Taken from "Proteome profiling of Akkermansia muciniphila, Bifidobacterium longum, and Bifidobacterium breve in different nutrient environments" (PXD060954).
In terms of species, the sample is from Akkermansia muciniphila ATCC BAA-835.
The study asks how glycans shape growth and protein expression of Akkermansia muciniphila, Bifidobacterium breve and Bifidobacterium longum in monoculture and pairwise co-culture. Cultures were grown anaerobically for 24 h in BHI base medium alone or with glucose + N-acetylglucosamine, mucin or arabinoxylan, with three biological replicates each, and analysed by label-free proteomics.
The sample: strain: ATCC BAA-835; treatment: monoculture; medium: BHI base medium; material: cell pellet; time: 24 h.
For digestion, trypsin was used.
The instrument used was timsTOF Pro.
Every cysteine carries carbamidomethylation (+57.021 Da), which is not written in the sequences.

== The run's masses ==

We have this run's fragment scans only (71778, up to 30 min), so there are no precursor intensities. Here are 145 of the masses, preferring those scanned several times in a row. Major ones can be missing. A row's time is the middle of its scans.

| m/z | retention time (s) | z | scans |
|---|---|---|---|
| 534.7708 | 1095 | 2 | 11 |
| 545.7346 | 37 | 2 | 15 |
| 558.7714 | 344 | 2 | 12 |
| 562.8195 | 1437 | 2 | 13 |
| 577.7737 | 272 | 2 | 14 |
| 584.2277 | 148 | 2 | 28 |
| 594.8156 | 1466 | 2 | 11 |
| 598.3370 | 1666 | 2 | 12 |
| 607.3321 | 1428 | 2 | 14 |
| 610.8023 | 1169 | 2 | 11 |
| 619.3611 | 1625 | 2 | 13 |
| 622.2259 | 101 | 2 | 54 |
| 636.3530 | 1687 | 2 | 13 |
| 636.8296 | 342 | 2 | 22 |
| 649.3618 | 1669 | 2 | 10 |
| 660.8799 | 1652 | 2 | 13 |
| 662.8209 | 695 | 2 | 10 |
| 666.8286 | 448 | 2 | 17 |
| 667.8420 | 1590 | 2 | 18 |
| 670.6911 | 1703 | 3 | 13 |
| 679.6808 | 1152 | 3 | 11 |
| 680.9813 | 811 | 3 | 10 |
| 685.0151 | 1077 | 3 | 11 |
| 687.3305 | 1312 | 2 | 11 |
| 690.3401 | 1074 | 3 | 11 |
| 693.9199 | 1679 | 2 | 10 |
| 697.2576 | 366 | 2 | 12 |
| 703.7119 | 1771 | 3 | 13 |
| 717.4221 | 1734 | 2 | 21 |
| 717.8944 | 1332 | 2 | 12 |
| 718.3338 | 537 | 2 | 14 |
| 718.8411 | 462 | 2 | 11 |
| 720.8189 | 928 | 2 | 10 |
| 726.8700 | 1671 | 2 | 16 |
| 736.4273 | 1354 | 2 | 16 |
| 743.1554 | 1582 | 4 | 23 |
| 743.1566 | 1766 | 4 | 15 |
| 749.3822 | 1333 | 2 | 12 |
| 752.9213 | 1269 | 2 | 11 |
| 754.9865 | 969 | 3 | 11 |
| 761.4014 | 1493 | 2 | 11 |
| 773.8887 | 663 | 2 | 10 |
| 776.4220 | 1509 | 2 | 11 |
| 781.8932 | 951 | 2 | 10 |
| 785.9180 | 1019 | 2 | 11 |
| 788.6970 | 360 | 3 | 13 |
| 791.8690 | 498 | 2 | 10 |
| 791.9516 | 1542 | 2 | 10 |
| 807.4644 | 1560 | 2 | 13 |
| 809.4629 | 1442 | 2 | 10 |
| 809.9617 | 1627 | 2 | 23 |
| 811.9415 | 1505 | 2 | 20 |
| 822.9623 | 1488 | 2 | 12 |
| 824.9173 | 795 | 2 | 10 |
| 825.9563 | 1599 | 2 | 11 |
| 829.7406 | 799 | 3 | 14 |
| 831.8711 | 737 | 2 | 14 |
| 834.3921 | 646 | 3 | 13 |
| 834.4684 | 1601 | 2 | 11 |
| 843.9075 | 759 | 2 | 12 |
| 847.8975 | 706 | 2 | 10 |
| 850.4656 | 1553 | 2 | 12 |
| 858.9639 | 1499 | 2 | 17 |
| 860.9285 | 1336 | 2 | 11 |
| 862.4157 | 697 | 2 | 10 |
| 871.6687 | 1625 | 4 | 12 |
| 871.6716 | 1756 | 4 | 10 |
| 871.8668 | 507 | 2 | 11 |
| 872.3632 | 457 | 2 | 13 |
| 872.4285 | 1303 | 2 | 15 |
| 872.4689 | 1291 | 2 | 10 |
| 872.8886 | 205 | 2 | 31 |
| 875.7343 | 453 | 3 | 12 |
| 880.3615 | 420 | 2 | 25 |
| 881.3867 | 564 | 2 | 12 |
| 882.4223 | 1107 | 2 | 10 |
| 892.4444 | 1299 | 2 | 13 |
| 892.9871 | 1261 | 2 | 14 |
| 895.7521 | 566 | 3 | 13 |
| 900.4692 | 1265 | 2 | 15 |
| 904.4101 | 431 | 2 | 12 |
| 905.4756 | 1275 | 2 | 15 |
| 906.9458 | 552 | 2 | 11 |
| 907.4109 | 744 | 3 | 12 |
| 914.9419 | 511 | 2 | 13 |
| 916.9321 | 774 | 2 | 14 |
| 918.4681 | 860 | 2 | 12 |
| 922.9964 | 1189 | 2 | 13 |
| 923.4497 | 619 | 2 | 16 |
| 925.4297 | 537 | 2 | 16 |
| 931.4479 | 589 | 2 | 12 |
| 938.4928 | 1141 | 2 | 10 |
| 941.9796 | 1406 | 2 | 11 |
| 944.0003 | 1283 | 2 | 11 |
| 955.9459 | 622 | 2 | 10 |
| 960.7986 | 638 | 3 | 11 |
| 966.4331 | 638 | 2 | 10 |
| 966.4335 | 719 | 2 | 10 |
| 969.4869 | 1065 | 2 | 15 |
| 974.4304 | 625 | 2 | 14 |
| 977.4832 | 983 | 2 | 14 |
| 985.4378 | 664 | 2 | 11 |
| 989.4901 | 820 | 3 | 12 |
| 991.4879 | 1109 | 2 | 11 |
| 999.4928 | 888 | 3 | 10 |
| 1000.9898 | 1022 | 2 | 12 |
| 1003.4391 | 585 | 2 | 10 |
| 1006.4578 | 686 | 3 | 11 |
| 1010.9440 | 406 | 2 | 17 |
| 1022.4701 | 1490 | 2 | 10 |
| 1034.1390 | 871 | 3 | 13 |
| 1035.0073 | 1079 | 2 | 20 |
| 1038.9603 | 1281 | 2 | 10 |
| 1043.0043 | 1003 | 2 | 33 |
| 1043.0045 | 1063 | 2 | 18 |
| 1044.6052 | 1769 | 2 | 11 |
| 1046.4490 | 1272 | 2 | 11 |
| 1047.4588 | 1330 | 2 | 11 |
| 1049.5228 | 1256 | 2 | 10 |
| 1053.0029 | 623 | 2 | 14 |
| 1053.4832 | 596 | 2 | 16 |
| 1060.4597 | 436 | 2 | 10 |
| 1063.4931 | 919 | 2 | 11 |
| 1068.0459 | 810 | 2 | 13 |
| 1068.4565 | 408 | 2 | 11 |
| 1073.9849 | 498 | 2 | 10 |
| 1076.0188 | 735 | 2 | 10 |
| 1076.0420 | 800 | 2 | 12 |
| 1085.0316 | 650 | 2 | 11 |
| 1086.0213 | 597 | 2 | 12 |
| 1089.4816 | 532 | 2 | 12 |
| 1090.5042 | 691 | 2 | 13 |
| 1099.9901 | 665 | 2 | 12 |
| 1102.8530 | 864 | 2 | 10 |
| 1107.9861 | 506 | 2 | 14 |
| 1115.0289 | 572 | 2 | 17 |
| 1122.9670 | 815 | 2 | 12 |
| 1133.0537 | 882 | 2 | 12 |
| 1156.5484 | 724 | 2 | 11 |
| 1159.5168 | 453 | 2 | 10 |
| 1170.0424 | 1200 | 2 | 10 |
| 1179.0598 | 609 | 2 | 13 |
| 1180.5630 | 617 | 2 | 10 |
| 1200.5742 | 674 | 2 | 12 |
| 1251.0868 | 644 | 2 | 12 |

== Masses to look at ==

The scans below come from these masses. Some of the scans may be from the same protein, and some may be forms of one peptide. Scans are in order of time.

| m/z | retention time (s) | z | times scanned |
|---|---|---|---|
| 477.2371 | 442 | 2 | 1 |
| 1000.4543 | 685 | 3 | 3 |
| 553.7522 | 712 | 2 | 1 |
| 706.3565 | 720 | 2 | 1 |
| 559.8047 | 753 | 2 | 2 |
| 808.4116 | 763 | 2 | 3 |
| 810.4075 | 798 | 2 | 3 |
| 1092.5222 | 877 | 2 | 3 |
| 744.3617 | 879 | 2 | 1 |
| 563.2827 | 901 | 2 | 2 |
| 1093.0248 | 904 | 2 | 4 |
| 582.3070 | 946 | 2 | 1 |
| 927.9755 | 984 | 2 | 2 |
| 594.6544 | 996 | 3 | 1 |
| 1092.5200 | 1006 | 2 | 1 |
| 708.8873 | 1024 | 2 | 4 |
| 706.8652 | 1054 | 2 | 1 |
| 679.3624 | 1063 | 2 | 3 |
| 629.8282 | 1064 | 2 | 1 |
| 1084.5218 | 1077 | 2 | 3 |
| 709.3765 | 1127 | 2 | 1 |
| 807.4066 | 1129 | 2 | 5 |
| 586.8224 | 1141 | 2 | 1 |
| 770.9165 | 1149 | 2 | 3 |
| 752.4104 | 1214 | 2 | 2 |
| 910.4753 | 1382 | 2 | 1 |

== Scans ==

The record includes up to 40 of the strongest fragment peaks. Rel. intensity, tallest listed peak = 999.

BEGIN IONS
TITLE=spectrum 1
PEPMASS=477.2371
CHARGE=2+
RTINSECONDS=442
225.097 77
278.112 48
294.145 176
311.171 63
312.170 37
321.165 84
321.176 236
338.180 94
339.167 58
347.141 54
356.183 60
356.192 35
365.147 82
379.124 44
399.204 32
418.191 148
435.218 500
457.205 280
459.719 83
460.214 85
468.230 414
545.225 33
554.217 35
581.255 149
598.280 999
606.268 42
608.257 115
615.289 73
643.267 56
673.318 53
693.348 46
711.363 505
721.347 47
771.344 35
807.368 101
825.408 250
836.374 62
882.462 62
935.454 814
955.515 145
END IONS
Assignments: y3 +SSK (321.176); y4 +N (435.218); y5 +Y (598.280); y6 +L (711.363); y6(2+) (356.183); y7 +N (825.408); b3 +QNL (356.192); b7 (807.368); y4-17 (418.191); y5-17 (581.255); y6-18 (693.348); b2-18 (225.097); b3-18 (338.180); b3-17 (339.167); b5-18 (615.289); p-18(2+) (468.230); int. YN (278.112); int. YNS (365.147)
Proposed peptides:
#1 QNLYNSSK (confidence 99%)

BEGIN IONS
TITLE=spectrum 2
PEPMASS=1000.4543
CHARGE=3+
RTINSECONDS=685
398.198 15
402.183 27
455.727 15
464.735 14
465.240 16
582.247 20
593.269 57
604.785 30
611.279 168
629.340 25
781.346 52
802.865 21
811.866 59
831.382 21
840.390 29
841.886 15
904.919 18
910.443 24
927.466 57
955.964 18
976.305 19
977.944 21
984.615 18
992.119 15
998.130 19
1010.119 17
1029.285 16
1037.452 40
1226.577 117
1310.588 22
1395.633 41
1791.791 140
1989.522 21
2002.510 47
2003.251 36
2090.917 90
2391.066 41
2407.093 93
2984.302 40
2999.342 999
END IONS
Assignments: no assignments
Proposed peptides: unknown

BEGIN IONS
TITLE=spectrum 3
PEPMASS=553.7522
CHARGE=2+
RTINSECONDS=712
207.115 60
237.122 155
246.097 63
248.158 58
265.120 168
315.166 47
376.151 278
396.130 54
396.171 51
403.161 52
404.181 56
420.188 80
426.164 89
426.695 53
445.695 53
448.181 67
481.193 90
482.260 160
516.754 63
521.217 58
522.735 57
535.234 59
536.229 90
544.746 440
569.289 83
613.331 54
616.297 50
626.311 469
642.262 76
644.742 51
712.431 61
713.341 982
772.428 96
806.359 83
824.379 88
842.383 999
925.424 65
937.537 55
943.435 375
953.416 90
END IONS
Assignments: y2 +TK (248.158); y4 +SF (482.260); y5 +S (569.289); y6 +G (626.311); y7 +S (713.341); y8 +E (842.383); y9 +T (943.435); b2 +YT (265.120); b4 +ES (481.193); y8-18 (824.379); y9-18 (925.424); b3-18 (376.151); a2 (237.122); p-18(2+) (544.746)
Proposed peptides:
#1 YTESGSSFTK (confidence 99%)

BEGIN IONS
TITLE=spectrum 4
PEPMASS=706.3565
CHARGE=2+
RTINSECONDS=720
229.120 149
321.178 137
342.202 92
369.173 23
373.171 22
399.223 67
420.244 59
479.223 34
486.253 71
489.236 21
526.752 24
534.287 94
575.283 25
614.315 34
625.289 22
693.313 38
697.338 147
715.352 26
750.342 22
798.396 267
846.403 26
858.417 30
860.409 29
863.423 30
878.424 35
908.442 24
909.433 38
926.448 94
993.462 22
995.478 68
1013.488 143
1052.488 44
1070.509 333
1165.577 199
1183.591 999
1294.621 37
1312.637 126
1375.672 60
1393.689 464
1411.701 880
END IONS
Assignments: y3 +SSK (321.178); y4 +V (420.244); y5 +N (534.287); y7 +TY (798.396); y8 +Q (926.448); y9 +S (1013.488); y10 +G (1070.509); y11 +L (1183.591); y12 +E (1312.637); b2 +VE (229.120); b3 +L (342.202); b4 +G (399.223); b5 +S (486.253); b6 +Q (614.315); b8 +TY (878.424); y8-18 (908.442); y8-17 (909.433); y9-18 (995.478); y10-18(2+) (526.752); y11-18 (1165.577); y12-18 (1294.621); b8-18 (860.409); p (1411.701)
Proposed peptides:
#1 VELGSQTYNVSSK (confidence 99%)

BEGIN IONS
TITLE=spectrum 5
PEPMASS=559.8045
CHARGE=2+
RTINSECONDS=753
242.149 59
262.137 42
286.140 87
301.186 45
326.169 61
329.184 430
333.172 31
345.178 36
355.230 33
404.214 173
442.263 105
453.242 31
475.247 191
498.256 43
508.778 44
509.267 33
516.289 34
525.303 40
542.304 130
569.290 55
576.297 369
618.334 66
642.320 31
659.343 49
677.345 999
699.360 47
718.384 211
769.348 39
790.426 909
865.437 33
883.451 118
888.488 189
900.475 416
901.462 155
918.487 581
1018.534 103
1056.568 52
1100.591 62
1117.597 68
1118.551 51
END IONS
Assignments: y2 +DK (262.137); y3 +A (333.172); y4 +A (404.214); y5 +A (475.247); y6 +T (576.297); y7 +T (677.345); y8 +L (790.426); y9 +Q (918.487); y10(2+) +L (516.289); b3 +SLQ (329.184); b4 +L (442.263); y7-18 (659.343); y9-18 (900.475); y9-17 (901.462); b5-18 (525.303); a3 (301.186); int. LQ (242.149); int. TTAA (345.178); int. LQL (355.230)
Proposed peptides:
#1 SLQLTTAAADK (confidence 99%)

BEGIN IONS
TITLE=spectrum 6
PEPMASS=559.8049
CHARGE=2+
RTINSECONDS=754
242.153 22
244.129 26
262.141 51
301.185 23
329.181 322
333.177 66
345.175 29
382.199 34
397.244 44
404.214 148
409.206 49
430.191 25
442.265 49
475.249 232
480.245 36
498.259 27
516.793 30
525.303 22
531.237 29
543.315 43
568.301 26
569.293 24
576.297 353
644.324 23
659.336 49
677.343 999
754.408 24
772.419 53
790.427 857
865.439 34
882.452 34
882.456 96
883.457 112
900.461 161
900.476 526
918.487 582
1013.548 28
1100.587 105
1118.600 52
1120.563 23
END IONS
Same precursor as scan 5 and at about the same time. The peaks in common include scan 5's y2, y3, y4, y5, y6, y7, y8 and y9.
Assignments: y2 +DK (262.141); y3 +A (333.177); y4 +A (404.214); y5 +A (475.249); y6 +T (576.297); y7 +T (677.343); y8 +L (790.427); y9 +Q (918.487); b3 +SLQ (329.181); b4 +L (442.265); b5 +T (543.315); y2-18 (244.129); y7-18 (659.336); y8-18 (772.419); y9-18 (900.476); y10-18 (1013.548); b5-18 (525.303); a3 (301.185); p (1118.600); int. TTAA (345.175)
Proposed peptides:
#1 SLQLTTAAADK (confidence 99%)

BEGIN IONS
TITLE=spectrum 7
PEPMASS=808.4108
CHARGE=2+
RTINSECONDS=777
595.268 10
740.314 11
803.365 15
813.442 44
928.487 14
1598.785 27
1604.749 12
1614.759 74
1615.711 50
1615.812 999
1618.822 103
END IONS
Assignments: y7 (813.442); y8 +D (928.487); b7 (803.365); p (1615.812)
Proposed peptides:
#1 KTVETEDPDEIIAR (confidence 60%)

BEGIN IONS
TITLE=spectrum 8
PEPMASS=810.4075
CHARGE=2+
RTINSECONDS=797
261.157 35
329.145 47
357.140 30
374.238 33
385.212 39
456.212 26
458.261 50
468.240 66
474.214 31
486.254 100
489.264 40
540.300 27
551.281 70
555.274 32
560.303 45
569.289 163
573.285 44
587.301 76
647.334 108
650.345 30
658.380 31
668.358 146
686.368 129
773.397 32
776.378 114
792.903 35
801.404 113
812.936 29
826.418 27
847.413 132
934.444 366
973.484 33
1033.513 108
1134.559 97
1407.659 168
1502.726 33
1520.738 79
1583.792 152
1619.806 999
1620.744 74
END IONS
Assignments: y6 (776.378); y9 +ETK (1134.559); y12 +SDA (1407.659); b5 (486.254); b5-18 (468.240); b8-18 (826.418); a5 (458.261); p-18(2+) (801.404); p (1619.806)
Proposed peptides:
#1 LVSDAETKNEMARR (confidence 50%)

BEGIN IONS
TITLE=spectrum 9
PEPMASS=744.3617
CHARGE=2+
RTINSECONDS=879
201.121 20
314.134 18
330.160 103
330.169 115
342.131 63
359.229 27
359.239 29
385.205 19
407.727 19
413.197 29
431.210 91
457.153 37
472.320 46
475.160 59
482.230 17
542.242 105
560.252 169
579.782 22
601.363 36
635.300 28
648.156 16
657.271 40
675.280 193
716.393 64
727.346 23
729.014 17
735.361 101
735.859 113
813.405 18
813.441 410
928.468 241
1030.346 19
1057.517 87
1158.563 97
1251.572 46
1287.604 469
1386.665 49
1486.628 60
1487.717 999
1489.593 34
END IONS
Assignments: y3 +IAR (359.239); y4 +I (472.320); y5 +E (601.363); y6 +D (716.393); y7 +P (813.441); y8 +D (928.468); y9 +E (1057.517); y10 +T (1158.563); y10(2+) (579.782); y11 +E (1287.604); y12 +V (1386.665); b2 +TV (201.121); b3 +E (330.169); b4 +T (431.210); b5 +E (560.252); b6 +D (675.280); y11-18(2+) (635.300); b4-18 (413.197); b5-18 (542.242); b6-18 (657.271); p-18(2+) (735.361); p-17(2+) (735.859); p (1487.717); int. EDPD (457.153)
Proposed peptides:
#1 TVETEDPDEIIAR (confidence 99%)

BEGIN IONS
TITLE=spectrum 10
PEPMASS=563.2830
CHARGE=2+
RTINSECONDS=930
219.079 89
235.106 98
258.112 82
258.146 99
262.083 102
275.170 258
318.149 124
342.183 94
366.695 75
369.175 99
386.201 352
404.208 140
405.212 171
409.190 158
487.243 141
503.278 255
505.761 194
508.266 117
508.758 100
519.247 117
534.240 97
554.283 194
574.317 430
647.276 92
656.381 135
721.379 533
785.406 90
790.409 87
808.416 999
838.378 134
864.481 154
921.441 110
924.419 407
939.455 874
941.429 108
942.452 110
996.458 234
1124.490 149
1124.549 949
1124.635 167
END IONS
Assignments: y2 +QK (275.170); y3 +E (404.208); y4 +V (503.278); y5 +A (574.317); y6 +F (721.379); y7 +S (808.416); y8 +M (939.455); b3 +SVM (318.149); y2-17 (258.146); y3-18 (386.201); y7-18 (790.409); y8-18 (921.441); b5-18 (534.240); p-18(2+) (554.283); int. MS (219.079); int. SF (235.106); int. SFAV (405.212)
Proposed peptides:
#1 SVMSFAVEQK (confidence 99%)

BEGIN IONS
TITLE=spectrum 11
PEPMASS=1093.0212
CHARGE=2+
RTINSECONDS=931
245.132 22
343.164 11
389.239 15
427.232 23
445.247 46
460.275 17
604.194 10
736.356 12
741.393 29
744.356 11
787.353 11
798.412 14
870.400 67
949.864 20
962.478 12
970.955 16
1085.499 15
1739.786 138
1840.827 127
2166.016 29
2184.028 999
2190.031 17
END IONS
Assignments: y3 +LEK (389.239); y4 +A (460.275); y6 +M[Oxidation]E (736.356); y16 (1739.786); y16(2+) (870.400); y17 +T (1840.827); b2 +LM (245.132); b4 +VT (445.247); b7 +PAQ (741.393); b8 +G (798.412); b4-18 (427.232); p (2184.028)
Proposed peptides:
#1 LMVTPAQGYSNSQAM[Oxidation]EALEK via the M+1 peak (confidence 90%)

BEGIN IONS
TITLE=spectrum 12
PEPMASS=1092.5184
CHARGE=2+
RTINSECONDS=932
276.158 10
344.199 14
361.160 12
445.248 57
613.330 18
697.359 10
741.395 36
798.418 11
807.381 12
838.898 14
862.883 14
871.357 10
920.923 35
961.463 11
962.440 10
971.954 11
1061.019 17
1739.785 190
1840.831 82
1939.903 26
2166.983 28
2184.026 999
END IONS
Assignments: y2 +EK (276.158); y7 (807.381); y16 (1739.785); y17 +T (1840.831); y17(2+) (920.923); y18 +V (1939.903); b3 +LMV (344.199); b4 +T (445.248); b6 +PA (613.330); b7 +Q (741.395); b8 +G (798.418); b9 +Y (961.463); p (2184.026)
Proposed peptides:
#1 LMVTPAQGYSNSQAM[Oxidation]EALEK (confidence 90%)

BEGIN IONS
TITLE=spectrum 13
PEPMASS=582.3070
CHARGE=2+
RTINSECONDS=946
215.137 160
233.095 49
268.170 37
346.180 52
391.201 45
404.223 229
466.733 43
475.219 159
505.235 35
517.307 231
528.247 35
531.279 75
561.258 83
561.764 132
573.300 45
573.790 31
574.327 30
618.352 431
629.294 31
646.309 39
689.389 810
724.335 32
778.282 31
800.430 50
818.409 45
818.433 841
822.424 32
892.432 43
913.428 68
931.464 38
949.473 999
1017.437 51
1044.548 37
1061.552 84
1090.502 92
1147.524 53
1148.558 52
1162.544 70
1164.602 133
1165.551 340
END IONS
Assignments: y4 (404.223); y5 +L (517.307); y6 +T (618.352); y7 +A (689.389); y8 +E (818.433); y9 +M (949.473); b2 +TL (215.137); b3 +M (346.180); b4 +E (475.219); y9-18 (931.464); y10-18 (1044.548); b5-18 (528.247); b6-18 (629.294); p-18(2+) (573.300); p-17(2+) (573.790)
Proposed peptides:
#1 TLMEATLSAAR (confidence 99%)

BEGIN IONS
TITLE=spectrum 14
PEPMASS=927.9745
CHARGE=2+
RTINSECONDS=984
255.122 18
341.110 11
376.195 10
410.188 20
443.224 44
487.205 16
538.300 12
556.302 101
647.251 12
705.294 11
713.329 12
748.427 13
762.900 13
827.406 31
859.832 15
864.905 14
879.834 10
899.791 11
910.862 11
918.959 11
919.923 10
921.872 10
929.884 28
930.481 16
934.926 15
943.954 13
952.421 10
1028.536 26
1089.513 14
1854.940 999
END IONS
Assignments: y8 (827.406); y10 +FD (1089.513); b4 (443.224); b5 +L (556.302); b9 (1028.536); y7-17 (713.329); b5-18 (538.300); b7-18 (748.427); p-18(2+) (918.959); p (1854.940)
Proposed peptides:
#1 EANKLPIFDPNNNGGVR (confidence 90%)

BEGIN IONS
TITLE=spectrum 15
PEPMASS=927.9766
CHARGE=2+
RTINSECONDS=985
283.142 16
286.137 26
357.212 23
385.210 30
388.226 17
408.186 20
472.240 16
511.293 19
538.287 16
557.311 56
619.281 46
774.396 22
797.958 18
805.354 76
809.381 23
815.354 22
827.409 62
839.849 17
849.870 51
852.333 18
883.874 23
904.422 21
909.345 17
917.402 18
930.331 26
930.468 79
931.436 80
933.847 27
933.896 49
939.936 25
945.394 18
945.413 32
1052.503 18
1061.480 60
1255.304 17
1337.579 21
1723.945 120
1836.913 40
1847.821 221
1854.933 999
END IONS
Assignments: y4 (388.226); y8 (827.409)
Proposed peptides:
#1 EANKLPIFDPNNNGGVR (confidence 60%)

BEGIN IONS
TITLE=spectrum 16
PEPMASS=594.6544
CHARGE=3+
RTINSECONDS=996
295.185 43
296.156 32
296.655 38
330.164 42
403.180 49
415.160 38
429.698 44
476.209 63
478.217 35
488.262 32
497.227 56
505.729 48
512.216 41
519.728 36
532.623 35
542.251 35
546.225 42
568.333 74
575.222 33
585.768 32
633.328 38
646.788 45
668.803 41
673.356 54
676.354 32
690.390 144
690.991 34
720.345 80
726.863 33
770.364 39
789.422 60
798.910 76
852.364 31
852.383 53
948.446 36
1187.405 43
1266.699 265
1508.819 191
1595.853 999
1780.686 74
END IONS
Assignments: y10(2+) (568.333); y11 +M (1266.699); y12(2+) +L (690.390); y13 +E (1508.819); y14 +S (1595.853); y14(3+) (532.623); b4 (403.180); y14-18(2+) (789.422); int. SEL (330.164); int. MSLR (488.262)
Proposed peptides:
#1 SVSELMSLRPEAVHVK (confidence 90%)

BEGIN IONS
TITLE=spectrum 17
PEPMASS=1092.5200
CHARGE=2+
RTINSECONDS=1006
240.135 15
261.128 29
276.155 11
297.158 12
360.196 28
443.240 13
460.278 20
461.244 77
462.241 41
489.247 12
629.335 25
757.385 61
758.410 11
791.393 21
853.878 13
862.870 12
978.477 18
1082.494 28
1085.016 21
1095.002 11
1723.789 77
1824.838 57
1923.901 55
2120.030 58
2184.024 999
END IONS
Assignments: y2 +EK (276.155); y4 +AL (460.278); y7 +AME (791.393); y16 (1723.789); y17 +T (1824.838); y18 +V (1923.901); b2 +LM[Oxidation] (261.128); b3 +V (360.196); b4 +T (461.244); b6 +PA (629.335); b7 +Q (757.385); y16-17(2+) (853.878); b4-18 (443.240); p (2184.024); int. PAQ (297.158)
Proposed peptides:
#1 LM[Oxidation]VTPAQGYSNSQAMEALEK (confidence 90%)

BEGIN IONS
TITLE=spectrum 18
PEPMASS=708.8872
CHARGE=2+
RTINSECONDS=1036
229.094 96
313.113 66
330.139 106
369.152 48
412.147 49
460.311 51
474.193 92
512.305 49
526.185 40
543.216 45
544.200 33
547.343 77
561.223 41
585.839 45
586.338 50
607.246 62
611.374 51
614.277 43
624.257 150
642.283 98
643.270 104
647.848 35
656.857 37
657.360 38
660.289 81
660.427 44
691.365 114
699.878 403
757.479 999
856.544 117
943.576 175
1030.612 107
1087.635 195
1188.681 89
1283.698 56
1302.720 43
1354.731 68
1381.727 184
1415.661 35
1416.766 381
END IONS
Assignments: y4 (460.311); y5 +S (547.343); y6 +L (660.427); y7 +P (757.479); y8 +V (856.544); y9 +S (943.576); y10 +S (1030.612); y11 +G (1087.635); y12 +T (1188.681); y13 +N (1302.720); b2 +NN (229.094); b3 +T (330.139); b5 +GS (474.193); b6 +S (561.223); b7 +V (660.289); y12-18(2+) (585.839); b3-17 (313.113); b4-18 (369.152); b6-18 (543.216); b6-17 (544.200); b7-18 (642.283); b7-17 (643.270); p-18(2+) (699.878); p (1416.766); int. PLSTL (512.305); int. PLSTLV (611.374); y12-18(2+) iso1 (586.338)
Proposed peptides:
#1 NNTGSSVPLSTLVK (confidence 99%)

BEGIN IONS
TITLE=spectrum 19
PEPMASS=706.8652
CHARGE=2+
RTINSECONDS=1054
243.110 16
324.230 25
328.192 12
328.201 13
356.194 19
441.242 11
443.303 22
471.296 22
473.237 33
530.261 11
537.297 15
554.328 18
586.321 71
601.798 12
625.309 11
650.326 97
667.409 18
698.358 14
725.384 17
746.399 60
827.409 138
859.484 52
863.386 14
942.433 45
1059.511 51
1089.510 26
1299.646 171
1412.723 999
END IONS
Relative to scan 14, the neutral mass is about 442.22 Da lighter. Shared peaks include that scan's y8 and y10. Shifted by that mass: scan 14's b9 to 586.321 (b5 here).
Assignments: y8 (827.409); y9 +D (942.433); y10 +F (1089.510); y11(2+) +I (601.798); y12 +P (1299.646); y12(2+) (650.326); b3 +LPI (324.230); b4 +F (471.296); b5 +D (586.321); a4 (443.303); p-17(2+) (698.358); p (1412.723); int. PIFD (473.237)
Proposed peptides:
#1 LPIFDPNNNGGVR (confidence 90%)
Likely co-fragmented peptide: AAAINIIPTTTGAAK/2 at m/z 706.91, with b5 (441.242); b6 (554.328); b7 (667.409); y8 (746.399); y9 (859.484)

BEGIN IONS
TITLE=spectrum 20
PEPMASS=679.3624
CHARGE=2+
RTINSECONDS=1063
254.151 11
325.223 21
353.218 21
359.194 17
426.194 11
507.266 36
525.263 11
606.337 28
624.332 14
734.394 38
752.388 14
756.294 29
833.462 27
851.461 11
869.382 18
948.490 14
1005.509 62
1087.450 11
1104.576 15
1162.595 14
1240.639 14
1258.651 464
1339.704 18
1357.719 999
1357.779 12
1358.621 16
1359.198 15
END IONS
Assignments: y5 (507.266); y6 +V (606.337); y7 +Q (734.394); y8 +V (833.462); y9 +D (948.490); y10 +G (1005.509); y11 +V (1104.576); y13 +PG (1258.651); b3 +VPG (254.151); b4 +V (353.218); b6 +GD (525.263); b7 +V (624.332); b8 +Q (752.388); b9 +V (851.461); y13-18 (1240.639); a4 (325.223); p (1357.719); int. PGVGD (426.194)
Proposed peptides:
#1 VPGVGDVQVFGAGR (confidence 99%)
Likely co-fragmented peptide: TAVSMLGMYDDR/2 at m/z 679.80, with b4 (359.194); y6 (756.294); y7 (869.382); y9 (1087.450)

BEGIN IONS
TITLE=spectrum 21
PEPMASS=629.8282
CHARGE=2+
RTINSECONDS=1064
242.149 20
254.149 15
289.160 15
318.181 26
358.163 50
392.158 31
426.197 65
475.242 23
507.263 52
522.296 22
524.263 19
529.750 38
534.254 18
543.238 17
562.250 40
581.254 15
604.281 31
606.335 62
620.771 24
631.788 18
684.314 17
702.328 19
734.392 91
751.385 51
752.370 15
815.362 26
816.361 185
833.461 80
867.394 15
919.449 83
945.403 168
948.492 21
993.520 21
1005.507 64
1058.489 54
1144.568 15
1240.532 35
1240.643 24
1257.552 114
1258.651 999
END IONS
Compared with scan 20, this peptide measures about 99.07 Da lighter. Recurring here: that scan's y5, y6, y7, y8, y9 and y10. Moved by the same mass: that scan's b4 to 254.149 (b3 here), b6 to 426.197 (b5 here).
Assignments: y5 (507.263); y6 +V (606.335); y7 +Q (734.392); y8 +V (833.461); y9 +D (948.492); y10 +G (1005.507); b3 +PGV (254.149); b5 +GD (426.197); y12-17 (1144.568); p (1258.651)
Proposed peptides:
#1 PGVGDVQVFGAGR (confidence 99%)

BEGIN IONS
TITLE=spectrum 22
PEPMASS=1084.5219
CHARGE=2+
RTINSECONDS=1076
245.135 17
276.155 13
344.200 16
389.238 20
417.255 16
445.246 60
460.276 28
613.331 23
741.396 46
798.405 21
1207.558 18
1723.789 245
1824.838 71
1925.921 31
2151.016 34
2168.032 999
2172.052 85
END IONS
Relative to scan 12, the neutral mass is about 15.99 Da lighter. The peaks in common include scan 12's b3, b4, b6, b7 and y2. Moved by the same mass: scan 12's y16 to 1723.789, y17 to 1824.838.
Assignments: y2 +EK (276.155); y3 +L (389.238); y4 +A (460.276); y11 (1207.558); y16 (1723.789); y17 +T (1824.838); b3 +LMV (344.200); b4 +T (445.246); b6 +PA (613.331); b7 +Q (741.396); p (2168.032)
Proposed peptides:
#1 LMVTPAQGYSNSQAMEALEK (confidence 99%)

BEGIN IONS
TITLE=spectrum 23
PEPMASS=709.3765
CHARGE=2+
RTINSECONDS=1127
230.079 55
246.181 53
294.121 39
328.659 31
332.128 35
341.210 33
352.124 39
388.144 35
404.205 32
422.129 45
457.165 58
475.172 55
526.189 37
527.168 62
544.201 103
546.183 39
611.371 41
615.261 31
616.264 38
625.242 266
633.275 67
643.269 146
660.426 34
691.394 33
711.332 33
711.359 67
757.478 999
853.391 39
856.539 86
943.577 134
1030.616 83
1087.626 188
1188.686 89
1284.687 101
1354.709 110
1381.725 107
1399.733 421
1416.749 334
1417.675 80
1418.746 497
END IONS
Against scan 18, the neutral mass is about 0.98 Da heavier. Shared peaks include scan 18's y6, y7, y8, y9, y10, y11 and y12. Moved by the same mass: scan 18's b2 to 230.079, b5 to 475.172.
Assignments: y2 +VK (246.181); y6 (660.426); y7 +P (757.478); y8 +V (856.539); y9 +S (943.577); y10 +S (1030.616); y11 +G (1087.626); y12 +T (1188.686); b2 +N[Deamidated]N (230.079); b4 +TG (388.144); b5 +S (475.172); y13-18 (1284.687); b5-18 (457.165); b6-18 (544.201); b7-18 (643.269); b9-18 (853.391); int. PLSTLV (611.371)
Proposed peptides:
#1 N[Deamidated]NTGSSVPLSTLVK (confidence 60%)
#2 NN[Deamidated]TGSSVPLSTLVK (confidence 40%)

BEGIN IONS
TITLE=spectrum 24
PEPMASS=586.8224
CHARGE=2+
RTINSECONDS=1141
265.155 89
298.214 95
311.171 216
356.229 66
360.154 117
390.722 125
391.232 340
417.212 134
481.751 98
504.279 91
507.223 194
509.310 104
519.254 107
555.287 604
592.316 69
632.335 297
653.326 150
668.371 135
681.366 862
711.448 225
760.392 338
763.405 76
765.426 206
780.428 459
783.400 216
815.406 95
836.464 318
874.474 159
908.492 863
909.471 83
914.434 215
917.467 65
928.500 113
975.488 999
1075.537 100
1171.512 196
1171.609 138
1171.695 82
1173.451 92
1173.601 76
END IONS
Assignments: y2 +VF (265.155); y7 (763.405); y9 +PG (917.467); b5 (509.310); b7 +GD (681.366); b8 +V (780.428); b8(2+) (390.722); b9 +Q (908.492); b10(2+) +V (504.279); int. PGVG (311.171)
Proposed peptides:
#1 RVPGVGDVQVF (confidence 99%)

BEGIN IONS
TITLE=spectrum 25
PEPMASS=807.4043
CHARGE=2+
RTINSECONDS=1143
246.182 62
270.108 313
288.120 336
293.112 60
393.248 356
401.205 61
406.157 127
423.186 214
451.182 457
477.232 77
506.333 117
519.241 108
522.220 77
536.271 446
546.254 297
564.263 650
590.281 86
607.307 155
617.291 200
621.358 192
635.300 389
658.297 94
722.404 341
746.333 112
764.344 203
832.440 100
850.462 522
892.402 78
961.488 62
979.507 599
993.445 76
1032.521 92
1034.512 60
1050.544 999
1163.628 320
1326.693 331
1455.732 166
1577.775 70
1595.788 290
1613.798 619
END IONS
Assignments: y2 +VK (246.182); y3 +F (393.248); y4 +I (506.333); y5 +D (621.358); y6 +T (722.404); y7 +Q (850.462); y8 +E (979.507); y9 +A (1050.544); y10 +L (1163.628); y11 +Y (1326.693); y12 +E (1455.732); b3 +GTE (288.120); b4 +Y (451.182); b5 +L (564.263); b6 +A (635.300); b7 +E (764.344); b8 +Q (892.402); b9 +T (993.445); y8-18 (961.488); y9-18 (1032.521); b3-18 (270.108); b5-18 (546.254); b6-18 (617.291); b7-18 (746.333); a4 (423.186); a5 (536.271); a6 (607.307); p (1613.798); int. EY (293.112); int. EYLA (477.232)
Proposed peptides:
#1 GTEYLAEQTDIFVK (confidence 99%)

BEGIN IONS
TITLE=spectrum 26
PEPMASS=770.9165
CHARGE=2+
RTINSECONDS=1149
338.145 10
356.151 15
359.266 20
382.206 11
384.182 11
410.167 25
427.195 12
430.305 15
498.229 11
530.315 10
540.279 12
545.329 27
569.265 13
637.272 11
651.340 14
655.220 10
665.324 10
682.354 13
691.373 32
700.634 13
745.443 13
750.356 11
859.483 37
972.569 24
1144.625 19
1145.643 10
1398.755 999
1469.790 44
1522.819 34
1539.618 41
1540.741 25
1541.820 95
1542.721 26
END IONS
Assignments: y3 +LVK (359.266); y4 +A (430.305); y5 +D (545.329); y7 +TV (745.443); y8 +N (859.483); y9 +I (972.569); y14 (1398.755); y15 +A (1469.790); b5 (384.182); b6 +N (498.229); b7 +A (569.265); b8 +I (682.354); y14-17(2+) (691.373); b8-17 (665.324); int. PGSNA (427.195); int. PGSNAI (540.279)
Proposed peptides:
#1 AAPGSNAINTVDALVK (confidence 99%)

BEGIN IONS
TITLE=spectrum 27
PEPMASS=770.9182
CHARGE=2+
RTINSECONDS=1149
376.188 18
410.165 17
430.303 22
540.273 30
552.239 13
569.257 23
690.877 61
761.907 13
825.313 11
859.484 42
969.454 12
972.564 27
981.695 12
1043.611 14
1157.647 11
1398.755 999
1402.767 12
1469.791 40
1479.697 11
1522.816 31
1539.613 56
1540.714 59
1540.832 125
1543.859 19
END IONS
The same precursor as scan 26 and at about the same time. Recurring here: that scan's b7, y4, y8, y9, y14 and y15.
Assignments: y4 (430.303); y8 (859.484); y9 +I (972.564); y10 +A (1043.611); y11 +N (1157.647); y14 +PGS (1398.755); y15 +A (1469.791); b7 (569.257); y14-18(2+) (690.877); b7-17 (552.239); p-18(2+) (761.907); p (1540.832); int. PGSNAI (540.273)
Proposed peptides:
#1 AAPGSNAINTVDALVK (confidence 90%)

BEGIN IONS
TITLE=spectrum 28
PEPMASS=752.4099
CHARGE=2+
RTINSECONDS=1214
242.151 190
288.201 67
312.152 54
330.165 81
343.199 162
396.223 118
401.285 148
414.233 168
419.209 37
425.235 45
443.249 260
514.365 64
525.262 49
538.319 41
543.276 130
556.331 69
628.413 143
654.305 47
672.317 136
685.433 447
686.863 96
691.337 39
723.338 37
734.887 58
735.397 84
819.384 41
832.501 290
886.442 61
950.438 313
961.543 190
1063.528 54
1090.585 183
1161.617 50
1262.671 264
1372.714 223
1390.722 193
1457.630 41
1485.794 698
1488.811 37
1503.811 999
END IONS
Assignments: y2 +IR (288.201); y3 +I (401.285); y4 +I (514.365); y5 +N (628.413); y6 +G (685.433); y7 +F (832.501); y8 +E (961.543); y9 +E (1090.585); y10 +A (1161.617); y11 +T (1262.671); y12 +Q (1390.722); b2 +LQ (242.151); b3 +T (343.199); b4 +A (414.233); b5 +E (543.276); b6 +E (672.317); b7 +F (819.384); y12-18 (1372.714); y12-18(2+) (686.863); b4-18 (396.223); b5-18 (525.262); b6-18 (654.305); p (1503.811)
Proposed peptides:
#1 LQTAEEFGNIIIR (confidence 99%)
Likely co-fragmented peptide: DTILLPETGFPM[Oxidation]R/2 at m/z 753.38, with b3 (330.165); y3 (419.209); b4 (443.249); b5 (556.331); y8 (950.438)

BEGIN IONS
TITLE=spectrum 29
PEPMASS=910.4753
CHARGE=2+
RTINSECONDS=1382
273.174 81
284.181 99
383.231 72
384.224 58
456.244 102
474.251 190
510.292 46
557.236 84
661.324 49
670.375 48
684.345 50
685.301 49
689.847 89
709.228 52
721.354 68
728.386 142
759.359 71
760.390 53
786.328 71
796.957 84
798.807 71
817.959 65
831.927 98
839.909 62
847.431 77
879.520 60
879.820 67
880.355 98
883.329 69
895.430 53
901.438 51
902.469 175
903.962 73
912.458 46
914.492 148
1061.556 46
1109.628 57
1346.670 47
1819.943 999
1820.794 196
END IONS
Assignments: y6 (728.386); y8 +SV (914.492); y9 +F (1061.556); y12 +EGV (1346.670); b5 (474.251); b5-18 (456.244)
Proposed peptides:
#1 TGTLTEGVFSVDEVLPR (confidence 90%)

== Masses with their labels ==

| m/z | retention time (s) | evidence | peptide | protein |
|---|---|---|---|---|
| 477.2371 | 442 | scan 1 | QNLYNSSK | Transporter, hydrophobe/amphiphile efflux-1 (HAE1) family (B2UP81) |
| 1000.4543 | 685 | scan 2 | unknown | - |
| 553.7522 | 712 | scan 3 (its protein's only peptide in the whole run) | YTESGSSFTK | Outer membrane autotransporter barrel domain protein (B2UQY0) (rests on one peptide) |
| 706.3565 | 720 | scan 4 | VELGSQTYNVSSK | Transporter, hydrophobe/amphiphile efflux-1 (HAE1) family (B2UP81) |
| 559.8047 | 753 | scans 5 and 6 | SLQLTTAAADK | Transporter, hydrophobe/amphiphile efflux-1 (HAE1) family (B2UP81) |
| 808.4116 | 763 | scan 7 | KTVETEDPDEIIAR (uncertain) | Transporter, hydrophobe/amphiphile efflux-1 (HAE1) family (B2UP81), if the peptide is right |
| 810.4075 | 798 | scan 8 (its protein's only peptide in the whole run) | LVSDAETKNEMARR (uncertain) | Glutamate synthase [NADPH] large chain (B2URJ3), if the peptide is right (rests on one peptide) |
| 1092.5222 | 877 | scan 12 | LMVTPAQGYSNSQAM[Oxidation]EALEK | Transporter, hydrophobe/amphiphile efflux-1 (HAE1) family (B2UP81) |
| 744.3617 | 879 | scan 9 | TVETEDPDEIIAR | Transporter, hydrophobe/amphiphile efflux-1 (HAE1) family (B2UP81) |
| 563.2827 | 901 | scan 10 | SVMSFAVEQK | Transporter, hydrophobe/amphiphile efflux-1 (HAE1) family (B2UP81) |
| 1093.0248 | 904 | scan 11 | LMVTPAQGYSNSQAM[Oxidation]EALEK via the M+1 peak | Transporter, hydrophobe/amphiphile efflux-1 (HAE1) family (B2UP81) |
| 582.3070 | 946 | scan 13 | TLMEATLSAAR | Transporter, hydrophobe/amphiphile efflux-1 (HAE1) family (B2UP81) |
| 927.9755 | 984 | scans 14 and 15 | EANKLPIFDPNNNGGVR | Transporter, hydrophobe/amphiphile efflux-1 (HAE1) family (B2UP81) |
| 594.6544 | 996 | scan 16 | SVSELMSLRPEAVHVK | P-type Zn(2+) transporter (B2UR36) |
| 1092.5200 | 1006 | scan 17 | LM[Oxidation]VTPAQGYSNSQAMEALEK | Transporter, hydrophobe/amphiphile efflux-1 (HAE1) family (B2UP81) |
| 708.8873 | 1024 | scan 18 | NNTGSSVPLSTLVK | Transporter, hydrophobe/amphiphile efflux-1 (HAE1) family (B2UP81) |
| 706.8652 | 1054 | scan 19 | LPIFDPNNNGGVR | Transporter, hydrophobe/amphiphile efflux-1 (HAE1) family (B2UP81) |
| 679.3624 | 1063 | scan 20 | VPGVGDVQVFGAGR | Transporter, hydrophobe/amphiphile efflux-1 (HAE1) family (B2UP81) |
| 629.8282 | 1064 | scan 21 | PGVGDVQVFGAGR | Transporter, hydrophobe/amphiphile efflux-1 (HAE1) family (B2UP81) |
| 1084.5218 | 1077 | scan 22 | LMVTPAQGYSNSQAMEALEK | Transporter, hydrophobe/amphiphile efflux-1 (HAE1) family (B2UP81) |
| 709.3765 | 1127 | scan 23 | N[Deamidated]NTGSSVPLSTLVK (site uncertain) | Transporter, hydrophobe/amphiphile efflux-1 (HAE1) family (B2UP81) |
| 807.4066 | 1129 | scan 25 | GTEYLAEQTDIFVK | Transporter, hydrophobe/amphiphile efflux-1 (HAE1) family (B2UP81) |
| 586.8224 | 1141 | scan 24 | RVPGVGDVQVF | Transporter, hydrophobe/amphiphile efflux-1 (HAE1) family (B2UP81) |
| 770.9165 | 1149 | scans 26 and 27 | AAPGSNAINTVDALVK | Transporter, hydrophobe/amphiphile efflux-1 (HAE1) family (B2UP81) |
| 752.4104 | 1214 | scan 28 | LQTAEEFGNIIIR | Transporter, hydrophobe/amphiphile efflux-1 (HAE1) family (B2UP81) |
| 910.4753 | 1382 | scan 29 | TGTLTEGVFSVDEVLPR | P-type Zn(2+) transporter (B2UR36) |

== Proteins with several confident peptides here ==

- Scans 1, 4, 5, 6, 9, 10, 11, 12, 13, 14, 17, 18, 19, 20, 21, 22, 23, 24, 25, 26, 27 and 28: 16 peptides of Transporter, hydrophobe/amphiphile efflux-1 (HAE1) family (Amuc_2042, B2UP81). These scans cover residues 168-182, 241-253, 268-280, 293-308, 581-591, 690-730, 796-809, 822-849, 964-974 and 1046-1058 of its 1071 residues. Scans 7 and 15 may belong here too.
- Scans 16 and 29: 2 peptides of P-type Zn(2+) transporter (Amuc_1095, B2UR36). These scans cover residues 133-148 and 344-360 of its 641 residues.